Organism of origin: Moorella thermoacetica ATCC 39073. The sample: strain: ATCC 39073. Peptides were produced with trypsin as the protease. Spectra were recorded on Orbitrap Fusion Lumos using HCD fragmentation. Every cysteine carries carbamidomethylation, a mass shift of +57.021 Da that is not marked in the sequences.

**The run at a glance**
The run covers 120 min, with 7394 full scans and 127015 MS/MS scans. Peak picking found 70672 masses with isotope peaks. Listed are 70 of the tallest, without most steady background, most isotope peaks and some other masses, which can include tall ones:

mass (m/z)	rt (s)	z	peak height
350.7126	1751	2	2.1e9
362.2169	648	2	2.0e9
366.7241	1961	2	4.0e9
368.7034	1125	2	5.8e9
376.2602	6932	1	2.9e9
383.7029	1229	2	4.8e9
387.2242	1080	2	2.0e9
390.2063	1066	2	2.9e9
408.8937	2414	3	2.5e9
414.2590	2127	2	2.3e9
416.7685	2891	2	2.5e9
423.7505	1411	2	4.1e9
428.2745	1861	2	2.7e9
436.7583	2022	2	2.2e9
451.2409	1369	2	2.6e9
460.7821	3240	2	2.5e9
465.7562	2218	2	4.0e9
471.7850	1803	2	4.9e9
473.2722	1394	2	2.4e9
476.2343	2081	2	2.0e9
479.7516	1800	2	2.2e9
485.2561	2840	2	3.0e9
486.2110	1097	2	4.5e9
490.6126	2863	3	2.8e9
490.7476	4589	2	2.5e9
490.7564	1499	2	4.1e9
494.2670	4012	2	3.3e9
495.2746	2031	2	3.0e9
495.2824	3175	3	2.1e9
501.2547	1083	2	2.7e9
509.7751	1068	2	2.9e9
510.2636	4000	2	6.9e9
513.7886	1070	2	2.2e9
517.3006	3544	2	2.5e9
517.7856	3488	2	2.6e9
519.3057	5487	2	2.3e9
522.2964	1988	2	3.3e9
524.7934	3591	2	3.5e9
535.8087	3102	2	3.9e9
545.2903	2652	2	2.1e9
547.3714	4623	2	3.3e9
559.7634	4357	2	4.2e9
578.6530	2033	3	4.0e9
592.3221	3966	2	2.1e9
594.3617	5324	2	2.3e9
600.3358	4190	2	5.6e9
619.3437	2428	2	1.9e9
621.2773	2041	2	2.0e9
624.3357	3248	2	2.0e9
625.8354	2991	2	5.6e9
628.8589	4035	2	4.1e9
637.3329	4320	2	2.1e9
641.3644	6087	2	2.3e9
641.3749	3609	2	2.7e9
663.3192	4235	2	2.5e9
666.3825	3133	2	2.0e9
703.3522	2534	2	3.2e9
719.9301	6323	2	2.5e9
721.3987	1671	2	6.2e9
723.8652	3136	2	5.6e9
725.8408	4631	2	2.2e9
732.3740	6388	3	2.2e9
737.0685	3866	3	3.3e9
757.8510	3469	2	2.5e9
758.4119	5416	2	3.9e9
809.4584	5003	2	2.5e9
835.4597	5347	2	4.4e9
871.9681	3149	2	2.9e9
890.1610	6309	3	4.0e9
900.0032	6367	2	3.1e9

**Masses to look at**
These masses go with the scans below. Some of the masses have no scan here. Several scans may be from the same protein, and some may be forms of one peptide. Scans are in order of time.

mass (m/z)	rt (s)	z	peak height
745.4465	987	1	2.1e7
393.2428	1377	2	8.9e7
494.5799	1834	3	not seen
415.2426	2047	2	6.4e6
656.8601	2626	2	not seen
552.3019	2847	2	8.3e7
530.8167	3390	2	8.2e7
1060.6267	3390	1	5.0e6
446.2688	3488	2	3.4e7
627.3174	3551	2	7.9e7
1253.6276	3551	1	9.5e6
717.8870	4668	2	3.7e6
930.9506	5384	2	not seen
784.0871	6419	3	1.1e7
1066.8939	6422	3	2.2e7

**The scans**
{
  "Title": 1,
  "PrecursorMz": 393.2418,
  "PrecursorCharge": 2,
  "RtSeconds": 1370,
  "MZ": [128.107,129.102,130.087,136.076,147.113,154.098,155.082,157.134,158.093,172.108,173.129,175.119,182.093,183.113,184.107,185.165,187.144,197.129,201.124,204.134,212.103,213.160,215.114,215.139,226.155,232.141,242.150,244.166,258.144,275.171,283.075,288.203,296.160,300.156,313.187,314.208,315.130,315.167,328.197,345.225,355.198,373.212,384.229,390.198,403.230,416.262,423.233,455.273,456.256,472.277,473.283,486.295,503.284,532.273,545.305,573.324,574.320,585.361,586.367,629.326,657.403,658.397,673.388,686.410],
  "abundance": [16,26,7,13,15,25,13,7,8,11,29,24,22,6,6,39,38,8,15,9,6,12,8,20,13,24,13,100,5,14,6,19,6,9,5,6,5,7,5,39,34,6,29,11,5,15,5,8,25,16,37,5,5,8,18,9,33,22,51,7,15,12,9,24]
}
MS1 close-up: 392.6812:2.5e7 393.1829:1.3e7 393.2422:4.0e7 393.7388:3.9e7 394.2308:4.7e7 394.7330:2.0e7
Fragment ions: y1+ +K (147.113), y2+ +P (244.166), y3+ +E (373.212), y4+ +V (472.277), y5+ +L (585.361), y6+ +T (686.410), b2+ +VT (201.124), b3+ +L (314.208), y1-H2O+ (129.102), y1-NH3+ (130.087), y2-H2O+ (226.155), y3-H2O+ (355.198), b2-H2O+ (183.113), a2+ (173.129)
Proposed sequence: VTLVEPK (0.98)
From: Phenylacetate-coenzyme A ligase (Moth_0513, Q2RL46)
Probably co-isolated: IVALDAGK [z=2] - y2+ (204.134), b2+ (213.160), y3+ (275.171), y4+ (390.198), y5+ (503.284), y6+ (574.320), y7+ (673.388)

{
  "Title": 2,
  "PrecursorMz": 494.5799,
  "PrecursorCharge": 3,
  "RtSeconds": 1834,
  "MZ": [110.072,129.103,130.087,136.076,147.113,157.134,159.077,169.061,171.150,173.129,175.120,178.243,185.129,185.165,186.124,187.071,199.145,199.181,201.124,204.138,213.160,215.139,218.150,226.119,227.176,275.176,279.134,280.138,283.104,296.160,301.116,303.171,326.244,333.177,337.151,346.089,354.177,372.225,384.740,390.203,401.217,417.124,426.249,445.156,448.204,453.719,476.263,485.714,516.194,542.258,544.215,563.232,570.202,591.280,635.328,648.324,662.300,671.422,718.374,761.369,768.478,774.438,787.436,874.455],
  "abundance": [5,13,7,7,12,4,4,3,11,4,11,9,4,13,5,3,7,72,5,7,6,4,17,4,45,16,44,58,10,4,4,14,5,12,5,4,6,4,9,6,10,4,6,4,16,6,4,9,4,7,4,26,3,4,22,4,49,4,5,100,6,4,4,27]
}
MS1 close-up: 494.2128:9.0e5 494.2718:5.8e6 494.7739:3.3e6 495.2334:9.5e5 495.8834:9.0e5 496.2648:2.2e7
Fragment ions: -
Proposed sequence: none found
Some peaks fit a peptide that may have been co-isolated: ILVVDDDAK [z=2] - y1+ (147.113), y2+ (218.150), b2+ (227.176), b3+ (326.244), y3+ (333.177), y4+ (448.204), y5+ (563.232), y6+ (662.300), y7+ (761.369), y8+ (874.455)

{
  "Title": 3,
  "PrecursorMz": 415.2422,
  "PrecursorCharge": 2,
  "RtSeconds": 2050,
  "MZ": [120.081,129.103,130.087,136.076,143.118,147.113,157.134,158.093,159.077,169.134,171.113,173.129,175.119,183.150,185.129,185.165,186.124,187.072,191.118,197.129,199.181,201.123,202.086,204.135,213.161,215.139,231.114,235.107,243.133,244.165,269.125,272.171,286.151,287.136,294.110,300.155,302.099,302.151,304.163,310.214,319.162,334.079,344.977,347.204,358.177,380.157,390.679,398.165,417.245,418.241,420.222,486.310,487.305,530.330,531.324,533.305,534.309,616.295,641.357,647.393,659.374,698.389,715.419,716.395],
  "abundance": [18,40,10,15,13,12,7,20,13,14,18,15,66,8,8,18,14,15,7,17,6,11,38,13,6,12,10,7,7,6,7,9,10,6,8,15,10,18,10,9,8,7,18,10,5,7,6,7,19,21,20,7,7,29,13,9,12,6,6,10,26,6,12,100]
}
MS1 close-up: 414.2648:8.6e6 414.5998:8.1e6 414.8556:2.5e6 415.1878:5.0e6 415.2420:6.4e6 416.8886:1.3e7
Fragment ions: y1+ +R (175.119), y2+ +E (304.163), y3+ +I (417.245), y4+ +L (530.330), y6+ +AD (716.395), b2+ +IA (185.129), b3+ +D (300.155), y1-NH3+ (158.093), y2-H2O+ (286.151), y2-NH3+ (287.136), y6-H2O+ (698.389), a2+ (157.134)
Proposed sequence: IADLIER (0.90)
From: DUF2935 domain-containing protein (MOTE_25490, A0A1J5N2R4, Neomoorella thermoacetica)

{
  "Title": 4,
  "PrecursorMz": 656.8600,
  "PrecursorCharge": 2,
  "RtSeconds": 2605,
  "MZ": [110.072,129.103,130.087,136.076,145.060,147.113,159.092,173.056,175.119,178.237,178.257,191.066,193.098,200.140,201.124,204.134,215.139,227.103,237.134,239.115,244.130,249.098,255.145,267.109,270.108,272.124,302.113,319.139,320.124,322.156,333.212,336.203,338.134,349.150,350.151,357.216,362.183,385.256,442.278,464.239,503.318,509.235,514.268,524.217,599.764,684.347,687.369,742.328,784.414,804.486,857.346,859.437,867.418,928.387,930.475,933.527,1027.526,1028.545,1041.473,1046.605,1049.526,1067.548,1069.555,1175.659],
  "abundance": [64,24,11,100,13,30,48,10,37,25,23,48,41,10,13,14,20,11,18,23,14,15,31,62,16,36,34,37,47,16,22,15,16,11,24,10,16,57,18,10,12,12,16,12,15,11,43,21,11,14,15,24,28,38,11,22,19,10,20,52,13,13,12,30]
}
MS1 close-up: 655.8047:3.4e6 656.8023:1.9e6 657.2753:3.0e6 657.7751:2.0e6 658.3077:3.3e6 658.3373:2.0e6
Fragment ions: y1+ +K (147.113), y3+ +SV (333.212), y5+ +GI (503.318), y8+ +STL (804.486), y9+ +E (933.527), y10+ +L (1046.605), y11+ +E (1175.659), b2+ +HE (267.109), b4+ +LE (509.235), b8+ (867.418), b10+ +IS (1067.548), y1-H2O+ (129.103), y1-NH3+ (130.087), b2-H2O+ (249.098), b3-H2O+ (362.183), b10-H2O+ (1049.526), a2+ (239.115), internal GISV (357.216), Imm-H (110.072)
Proposed sequence: HELESTLGISVK (0.99)
From: Phenylacetate-coenzyme A ligase (Moth_0513, Q2RL46)

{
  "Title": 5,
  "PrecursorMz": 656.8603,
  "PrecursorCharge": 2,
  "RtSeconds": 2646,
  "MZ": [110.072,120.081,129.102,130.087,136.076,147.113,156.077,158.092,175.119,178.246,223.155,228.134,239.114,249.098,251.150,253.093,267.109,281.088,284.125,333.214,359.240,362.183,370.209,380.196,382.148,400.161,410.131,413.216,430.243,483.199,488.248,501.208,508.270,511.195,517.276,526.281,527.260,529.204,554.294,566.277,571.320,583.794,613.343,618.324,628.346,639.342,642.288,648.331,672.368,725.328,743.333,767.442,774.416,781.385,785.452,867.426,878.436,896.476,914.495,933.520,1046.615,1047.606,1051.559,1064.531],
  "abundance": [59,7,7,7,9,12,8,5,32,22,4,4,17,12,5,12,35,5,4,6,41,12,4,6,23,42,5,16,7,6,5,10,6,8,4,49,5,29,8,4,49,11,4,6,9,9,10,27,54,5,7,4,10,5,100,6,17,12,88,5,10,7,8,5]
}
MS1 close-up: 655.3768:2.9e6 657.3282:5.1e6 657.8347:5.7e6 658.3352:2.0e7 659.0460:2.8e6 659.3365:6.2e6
The same precursor as scan 4. Shared peaks include scan 4's b2+, b8+, y1+, y3+, y9+ and y10+.
Fragment ions: y1+ +K (147.113), y3+ +SV (333.214), y9+ (933.520), y10+ +L (1046.615), b2+ +HE (267.109), b3+ +L (380.196), b8+ (867.426), y1-H2O+ (129.102), y1-NH3+ (130.087), b2-H2O+ (249.098), b3-H2O+ (362.183), a2+ (239.114), Imm-H (110.072)
Proposed sequence: HELESTLGISVK (0.90)
From: Phenylacetate-coenzyme A ligase (Moth_0513, Q2RL46)

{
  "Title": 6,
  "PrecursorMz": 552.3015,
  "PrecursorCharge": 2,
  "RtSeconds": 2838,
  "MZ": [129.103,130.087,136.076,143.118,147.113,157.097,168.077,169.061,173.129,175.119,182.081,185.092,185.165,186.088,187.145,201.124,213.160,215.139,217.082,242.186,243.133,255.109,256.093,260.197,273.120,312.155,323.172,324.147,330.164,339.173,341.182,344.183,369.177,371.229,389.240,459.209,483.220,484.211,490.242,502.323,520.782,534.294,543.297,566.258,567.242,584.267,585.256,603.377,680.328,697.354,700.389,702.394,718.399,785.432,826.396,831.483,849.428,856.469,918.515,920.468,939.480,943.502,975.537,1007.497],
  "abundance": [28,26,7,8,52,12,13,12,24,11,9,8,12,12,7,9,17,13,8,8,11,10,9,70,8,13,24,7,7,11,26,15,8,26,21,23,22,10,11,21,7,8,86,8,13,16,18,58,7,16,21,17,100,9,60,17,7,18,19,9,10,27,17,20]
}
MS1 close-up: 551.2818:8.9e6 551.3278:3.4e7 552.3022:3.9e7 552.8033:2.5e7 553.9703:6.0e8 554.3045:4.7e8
Fragment ions: y1+ +K (147.113), y2+ +I (260.197), y3+ +E (389.240), y4+ +L (502.323), y5+ +T (603.377), y6+ +D (718.399), y7+ +L (831.483), y8+ +S (918.515), y9+ +G (975.537), b2+ +QG (186.088), b3+ +S (273.120), y1-H2O+ (129.103), y1-NH3+ (130.087), y2-H2O+ (242.186), y3-H2O+ (371.229), y6-H2O+ (700.389), b2-H2O+ (168.077), b2-NH3+ (169.061), b3-H2O+ (255.109), b3-NH3+ (256.093), b4-NH3+ (369.177), b5-H2O+ (483.220), b6-H2O+ (584.267), b6-NH3+ (585.256), b7-H2O+ (697.354), b8-H2O+ (826.396), b9-H2O+ (939.480), parent-H2O++ (543.297), internal SL-CO (173.129), internal TL-CO (187.145), internal SL (201.124), internal TL (215.139), internal DT (217.082), internal LE (243.133), internal LDT-H2O (312.155), internal LDT (330.164), internal TLE (344.183), internal DTLE (459.209)
Proposed sequence: QGSLDTLEIK (0.99)
From: Phenylacetate-coenzyme A ligase (Moth_0513, Q2RL46)

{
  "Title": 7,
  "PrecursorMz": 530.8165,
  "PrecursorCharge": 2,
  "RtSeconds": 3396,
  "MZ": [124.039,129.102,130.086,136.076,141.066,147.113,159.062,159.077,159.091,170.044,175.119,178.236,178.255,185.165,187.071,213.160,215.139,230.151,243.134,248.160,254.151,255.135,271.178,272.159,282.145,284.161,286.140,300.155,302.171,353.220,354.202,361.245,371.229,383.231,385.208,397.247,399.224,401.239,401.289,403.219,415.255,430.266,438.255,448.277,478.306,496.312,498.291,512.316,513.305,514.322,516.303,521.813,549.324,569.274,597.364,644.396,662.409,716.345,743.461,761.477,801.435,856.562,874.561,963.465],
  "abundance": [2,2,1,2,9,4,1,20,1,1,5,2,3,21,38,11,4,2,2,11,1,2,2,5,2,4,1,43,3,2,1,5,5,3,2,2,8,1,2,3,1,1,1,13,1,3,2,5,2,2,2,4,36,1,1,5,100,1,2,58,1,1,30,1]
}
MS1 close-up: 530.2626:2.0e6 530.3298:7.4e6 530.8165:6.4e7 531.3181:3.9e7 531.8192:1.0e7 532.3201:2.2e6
Fragment ions: y1+ +K (147.113), y2+ +T (248.160), y3+ +L (361.245), y4+ +S (448.277), y5+ +T (549.324), y6+ +I (662.409), y7+ +V (761.477), y8+ +L (874.561), b2+ +GE (187.071), b3+ +L (300.155), b4+ +V (399.224), y1-H2O+ (129.102), y1-NH3+ (130.086), y2-H2O+ (230.151), y4-H2O+ (430.266), y6-H2O+ (644.396), y7-H2O+ (743.461), b3-H2O+ (282.145), a2+ (159.077), a3+ (272.159), a4+ (371.229), parent-H2O++ (521.813), internal LV-CO (185.165), internal LV (213.160), internal IT (215.139), internal EL (243.134), internal ITS-H2O (284.161), internal ITS (302.171), internal VITS (401.239), internal TSLT (403.219), internal ITSL (415.255)
Proposed sequence: GELVITSLTK (0.99)
From: Phenylacetate-coenzyme A ligase (Moth_0513, Q2RL46)

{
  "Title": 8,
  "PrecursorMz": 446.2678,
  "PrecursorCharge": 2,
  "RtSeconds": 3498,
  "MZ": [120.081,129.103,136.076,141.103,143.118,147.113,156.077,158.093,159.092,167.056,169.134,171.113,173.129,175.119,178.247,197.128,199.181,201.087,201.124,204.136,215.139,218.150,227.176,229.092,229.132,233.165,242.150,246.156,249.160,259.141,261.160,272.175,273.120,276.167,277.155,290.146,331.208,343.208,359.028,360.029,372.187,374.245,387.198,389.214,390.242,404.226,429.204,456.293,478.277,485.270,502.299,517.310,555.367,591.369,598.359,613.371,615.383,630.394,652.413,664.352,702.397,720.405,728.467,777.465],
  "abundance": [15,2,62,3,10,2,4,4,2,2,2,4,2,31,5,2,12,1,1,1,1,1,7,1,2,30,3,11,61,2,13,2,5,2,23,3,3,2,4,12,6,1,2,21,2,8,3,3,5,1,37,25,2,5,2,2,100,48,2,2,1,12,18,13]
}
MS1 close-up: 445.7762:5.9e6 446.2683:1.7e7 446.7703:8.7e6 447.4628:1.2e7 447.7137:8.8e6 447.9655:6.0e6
Fragment ions: y1+ +R (175.119), y2+ +D (290.146), y3+ +V (389.214), y4+ +I (502.299), y5+ +L (615.383), y6+ +L (728.467), b2+ +YL (277.155), b3+ +L (390.242), y1-NH3+ (158.093), y2-NH3+ (273.120), y3-NH3+ (372.187), y4-NH3+ (485.270), y5-NH3+ (598.359), b2-H2O+ (259.141), a2+ (249.160), internal LL-CO (199.181), internal LL (227.176), Imm-Y (136.076)
Proposed sequence: YLLIVDR (0.99)
From: Phenylacetate-coenzyme A ligase (Moth_0513, Q2RL46)

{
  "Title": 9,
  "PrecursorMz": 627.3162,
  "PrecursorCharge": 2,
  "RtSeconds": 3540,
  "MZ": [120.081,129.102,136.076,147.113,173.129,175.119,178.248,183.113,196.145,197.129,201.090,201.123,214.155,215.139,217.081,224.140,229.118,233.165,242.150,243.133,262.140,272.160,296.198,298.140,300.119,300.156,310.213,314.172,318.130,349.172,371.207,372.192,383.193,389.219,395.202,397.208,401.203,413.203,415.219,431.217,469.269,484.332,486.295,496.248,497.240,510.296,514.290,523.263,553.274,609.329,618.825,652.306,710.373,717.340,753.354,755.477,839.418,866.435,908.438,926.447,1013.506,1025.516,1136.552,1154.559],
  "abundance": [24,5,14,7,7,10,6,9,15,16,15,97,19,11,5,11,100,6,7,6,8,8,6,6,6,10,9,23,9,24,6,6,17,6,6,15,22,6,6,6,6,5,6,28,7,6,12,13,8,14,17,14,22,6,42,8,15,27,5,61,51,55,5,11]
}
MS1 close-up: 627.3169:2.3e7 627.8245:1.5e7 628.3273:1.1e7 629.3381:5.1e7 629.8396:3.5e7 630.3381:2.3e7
Fragment ions: y1+ +K (147.113), y2+ +D (262.140), y3+ +S (349.172), y5+ +LF (609.329), y6+ +T (710.373), y7+ +E (839.418), y8+ +S (926.447), y9+ +V (1025.516), y10+ +E (1154.559), b2+ +VE (229.118), b4+ +VS (415.219), y1-H2O+ (129.102), y8-H2O+ (908.438), y10-H2O+ (1136.552), b4-H2O+ (397.208), a2+ (201.123), internal TL-H2O (197.129), internal TL (215.139), internal SE (217.081), internal SET-H2O (300.119), internal SET (318.130), internal SETL (431.217), Imm-F (120.081)
Proposed sequence: VEVSETLFSDK (0.99)
From: Phenylacetate-coenzyme A ligase (Moth_0513, Q2RL46)
Probably co-isolated: QLFLTEQGYR [z=2] - y1+ (175.119), b2+ (242.150), b3+ (389.219), y3+ (395.202), y4+ (523.263), y5+ (652.306), y6+ (753.354), y7+ (866.435), y8+ (1013.506)

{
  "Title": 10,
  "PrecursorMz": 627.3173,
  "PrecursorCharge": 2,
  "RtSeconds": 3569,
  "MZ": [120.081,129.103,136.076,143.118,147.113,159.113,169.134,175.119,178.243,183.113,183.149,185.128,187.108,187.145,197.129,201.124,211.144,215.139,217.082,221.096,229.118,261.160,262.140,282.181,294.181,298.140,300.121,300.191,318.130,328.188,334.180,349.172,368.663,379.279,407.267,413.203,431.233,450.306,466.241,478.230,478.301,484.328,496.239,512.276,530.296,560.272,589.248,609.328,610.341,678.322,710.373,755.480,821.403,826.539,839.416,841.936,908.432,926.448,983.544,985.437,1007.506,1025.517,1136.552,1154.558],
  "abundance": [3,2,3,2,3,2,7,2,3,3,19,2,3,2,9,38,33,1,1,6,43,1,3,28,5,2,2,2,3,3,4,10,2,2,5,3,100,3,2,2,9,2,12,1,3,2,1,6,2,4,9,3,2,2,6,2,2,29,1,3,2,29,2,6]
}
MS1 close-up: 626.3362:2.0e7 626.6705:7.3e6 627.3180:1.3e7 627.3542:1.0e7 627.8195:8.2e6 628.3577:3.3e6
The same precursor as scan 9 and at about the same time. Recurring here: that scan's y2+, y3+, y5+, y6+, y7+, y8+, y9+ and y10+.
Fragment ions: y1+ +K (147.113), y2+ +D (262.140), y3+ +S (349.172), y4+ +F (496.239), y5+ +L (609.328), y6+ +T (710.373), y7+ +E (839.416), y8+ +S (926.448), y9+ +V (1025.517), y10+ +E (1154.558), b2+ +VE (229.118), b3+ +V (328.188), y1-H2O+ (129.103), y4-H2O+ (478.230), y7-H2O+ (821.403), y8-H2O+ (908.432), y9-H2O+ (1007.506), y10-H2O+ (1136.552), a2+ (201.124), a3+ (300.191), internal VS-CO (159.113), internal VS (187.108), internal TL-CO (187.145), internal TL-H2O (197.129), internal TL (215.139), internal SE (217.082), internal LF (261.160), internal SET-H2O (300.121), internal SET (318.130), Imm-F (120.081)
Proposed sequence: VEVSETLFSDK (0.99)
From: Phenylacetate-coenzyme A ligase (Moth_0513, Q2RL46)

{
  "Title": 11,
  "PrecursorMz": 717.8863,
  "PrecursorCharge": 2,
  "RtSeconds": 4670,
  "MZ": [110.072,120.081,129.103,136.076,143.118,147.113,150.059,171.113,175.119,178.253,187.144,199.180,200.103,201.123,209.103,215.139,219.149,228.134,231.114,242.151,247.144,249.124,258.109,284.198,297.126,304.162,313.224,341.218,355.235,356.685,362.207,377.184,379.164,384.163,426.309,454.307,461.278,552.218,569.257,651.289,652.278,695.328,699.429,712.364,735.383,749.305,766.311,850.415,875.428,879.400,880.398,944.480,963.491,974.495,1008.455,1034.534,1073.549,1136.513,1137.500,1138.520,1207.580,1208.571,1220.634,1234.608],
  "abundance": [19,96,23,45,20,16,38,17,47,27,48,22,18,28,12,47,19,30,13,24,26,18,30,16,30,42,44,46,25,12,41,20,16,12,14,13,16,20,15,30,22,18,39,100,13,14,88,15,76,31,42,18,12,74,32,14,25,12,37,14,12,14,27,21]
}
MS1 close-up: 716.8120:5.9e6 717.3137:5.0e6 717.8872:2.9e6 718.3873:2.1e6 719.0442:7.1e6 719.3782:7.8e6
Fragment ions: y1+ +R (175.119), y2+ +E (304.162), y6+ (712.364), y6++ (356.685), y7+ +Y (875.428), y8+ +V (974.495), y10+ +FV (1220.634), b2+ +TI (215.139), b3+ +F (362.207), b4+ +V (461.278), a2+ (187.144), Imm-F (120.081), Imm-Y (136.076)
Proposed sequence: TIFVVYPPVDER (0.99)
From: DUF1788 domain-containing protein (Moth_2243, Q2RGA9)

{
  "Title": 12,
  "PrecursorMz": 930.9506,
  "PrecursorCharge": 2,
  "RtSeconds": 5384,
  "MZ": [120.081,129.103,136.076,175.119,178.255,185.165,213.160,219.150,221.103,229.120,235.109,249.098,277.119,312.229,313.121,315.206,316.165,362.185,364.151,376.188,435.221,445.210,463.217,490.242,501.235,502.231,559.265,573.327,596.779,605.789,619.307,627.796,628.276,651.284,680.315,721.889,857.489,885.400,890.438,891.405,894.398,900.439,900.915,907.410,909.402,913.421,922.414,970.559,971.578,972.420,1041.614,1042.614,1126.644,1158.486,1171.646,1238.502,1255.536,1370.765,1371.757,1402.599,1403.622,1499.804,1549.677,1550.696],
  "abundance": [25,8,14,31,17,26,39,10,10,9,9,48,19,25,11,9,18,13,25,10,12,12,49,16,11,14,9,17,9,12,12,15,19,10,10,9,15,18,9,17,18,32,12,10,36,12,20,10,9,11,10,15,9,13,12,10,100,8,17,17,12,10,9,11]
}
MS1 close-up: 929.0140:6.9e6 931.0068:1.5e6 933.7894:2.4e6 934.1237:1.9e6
Fragment ions: y1+ +R (175.119), y5+ (680.315), y7+ +YE (972.420), y9+ +GE (1158.486), y10+ +P (1255.536), y10++ (628.276), y11+ +F (1402.599), y12+ +F (1549.677), b2+ +LV (213.160), b3+ +V (312.229), y10-NH3+ (1238.502), a2+ (185.165), Imm-F (120.081), Imm-Y (136.076)
Proposed sequence: LVVFFPGEYENNNYR (0.99)
From: DUF1788 domain-containing protein (Moth_2243, Q2RGA9)

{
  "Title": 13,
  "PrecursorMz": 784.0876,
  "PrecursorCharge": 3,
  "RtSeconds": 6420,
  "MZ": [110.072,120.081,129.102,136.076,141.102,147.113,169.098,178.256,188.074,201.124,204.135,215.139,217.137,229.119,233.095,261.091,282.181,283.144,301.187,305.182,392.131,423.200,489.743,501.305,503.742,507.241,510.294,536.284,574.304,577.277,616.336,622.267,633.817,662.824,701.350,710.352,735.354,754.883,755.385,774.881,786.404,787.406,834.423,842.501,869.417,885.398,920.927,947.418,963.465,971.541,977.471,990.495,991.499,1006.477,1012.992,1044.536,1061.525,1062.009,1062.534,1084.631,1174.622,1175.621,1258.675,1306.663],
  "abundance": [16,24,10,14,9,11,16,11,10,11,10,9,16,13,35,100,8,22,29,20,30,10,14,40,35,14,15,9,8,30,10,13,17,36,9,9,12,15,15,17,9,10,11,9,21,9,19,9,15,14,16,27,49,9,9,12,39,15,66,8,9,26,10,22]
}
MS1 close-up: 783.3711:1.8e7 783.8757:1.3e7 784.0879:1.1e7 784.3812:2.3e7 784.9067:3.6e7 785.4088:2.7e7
Fragment ions: y1+ +K (147.113), y2+ +G (204.135), y3+ +T (305.182), y5+ +PV (501.305), y6+ +D (616.336), y8+ +II (842.501), y9+ +E (971.541), y10+ +I (1084.631), b4+ (423.200), b5+ +I (536.284), b8+ +FAD (869.417), b9+ +H (1006.477), b9++ (503.742), b10++ +F (577.277), b11++ +L (633.817), b13++ +IE (754.883), y1-H2O+ (129.102), parent++ (1175.621), Imm-H (110.072), Imm-F (120.081), b13++ iso1 (755.385)
Proposed sequence: N(+0.98)GLHIFADHFLIEIIDPVTGK (0.95)
From: Phenylacetate-coenzyme A ligase (Moth_0513, Q2RL46)

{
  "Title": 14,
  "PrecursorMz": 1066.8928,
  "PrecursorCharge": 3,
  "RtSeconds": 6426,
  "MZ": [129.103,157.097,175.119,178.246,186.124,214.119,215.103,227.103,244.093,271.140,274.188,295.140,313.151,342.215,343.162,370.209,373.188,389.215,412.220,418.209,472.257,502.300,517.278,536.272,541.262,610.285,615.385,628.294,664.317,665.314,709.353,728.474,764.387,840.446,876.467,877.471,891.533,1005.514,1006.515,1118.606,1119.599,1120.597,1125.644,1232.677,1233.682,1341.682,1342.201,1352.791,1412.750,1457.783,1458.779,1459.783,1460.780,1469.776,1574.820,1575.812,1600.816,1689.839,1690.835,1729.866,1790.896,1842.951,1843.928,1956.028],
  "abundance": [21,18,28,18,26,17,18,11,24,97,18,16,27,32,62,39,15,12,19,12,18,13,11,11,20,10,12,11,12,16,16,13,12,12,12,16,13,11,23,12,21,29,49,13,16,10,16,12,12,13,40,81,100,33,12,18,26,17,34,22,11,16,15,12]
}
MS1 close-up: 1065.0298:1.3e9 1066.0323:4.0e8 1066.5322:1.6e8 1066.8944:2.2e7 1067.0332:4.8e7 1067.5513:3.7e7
Against scan 8, the neutral mass is about 2307.14 Da heavier. Recurring here: scan 8's y1+, y3+, y4+, y5+ and y6+.
Fragment ions: y1+ +R (175.119), y3+ +VD (389.215), y4+ +I (502.300), y5+ +L (615.385), y6+ +L (728.474), y7+ +Y (891.533), y9+ +PH (1125.644), y12+ +GTE (1412.750), y14+ +MG (1600.816), y16+ +LE (1842.951), y17+ +L (1956.028), b2+ +GV (157.097), b3+ +N (271.140), b4+ +V (370.209), b5+ +F (517.278), b18+ (1843.928), a2+ (129.103), a4+ (342.215), internal PSQ-H2O (295.140), internal PSQ (313.151), internal PSQV (412.220), internal PSQVE (541.262), internal PSQVES (628.294)
Proposed sequence: GVNVFPSQVESVLLEMGGTEPHYLLIVDR (0.99)
From: Phenylacetate-coenzyme A ligase (Moth_0513, Q2RL46)

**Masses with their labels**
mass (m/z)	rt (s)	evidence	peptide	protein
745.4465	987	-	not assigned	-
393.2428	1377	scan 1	VTLVEPK	Phenylacetate-coenzyme A ligase (Q2RL46)
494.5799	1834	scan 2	not assigned	-
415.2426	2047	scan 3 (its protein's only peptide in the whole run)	IADLIER	DUF2935 domain-containing protein (A0A1J5N2R4) (rests on one peptide)
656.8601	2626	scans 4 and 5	HELESTLGISVK	Phenylacetate-coenzyme A ligase (Q2RL46)
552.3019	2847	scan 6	QGSLDTLEIK	Phenylacetate-coenzyme A ligase (Q2RL46)
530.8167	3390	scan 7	GELVITSLTK	Phenylacetate-coenzyme A ligase (Q2RL46)
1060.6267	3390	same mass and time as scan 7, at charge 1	GELVITSLTK	Phenylacetate-coenzyme A ligase (Q2RL46)
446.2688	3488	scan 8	YLLIVDR	Phenylacetate-coenzyme A ligase (Q2RL46)
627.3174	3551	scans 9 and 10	VEVSETLFSDK	Phenylacetate-coenzyme A ligase (Q2RL46)
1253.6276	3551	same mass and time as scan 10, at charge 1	VEVSETLFSDK	Phenylacetate-coenzyme A ligase (Q2RL46)
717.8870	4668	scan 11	TIFVVYPPVDER	DUF1788 domain-containing protein (Q2RGA9)
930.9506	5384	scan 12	LVVFFPGEYENNNYR	DUF1788 domain-containing protein (Q2RGA9)
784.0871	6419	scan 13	N(+0.98)GLHIFADHFLIEIIDPVTGK	Phenylacetate-coenzyme A ligase (Q2RL46)
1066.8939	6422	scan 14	GVNVFPSQVESVLLEMGGTEPHYLLIVDR	Phenylacetate-coenzyme A ligase (Q2RL46)

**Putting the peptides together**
- Scans 1, 4, 5, 6, 7, 8, 9, 10, 13 and 14: 8 peptides of Phenylacetate-coenzyme A ligase (Moth_0513, Q2RL46). These scans cover residues 252-272, 280-289, 334-383 and 396-414 of its 432 residues.
- Scans 11 and 12: 2 peptides of DUF1788 domain-containing protein (Moth_2243, Q2RGA9). These scans cover residues 29-40 and 149-163 of its 186 residues.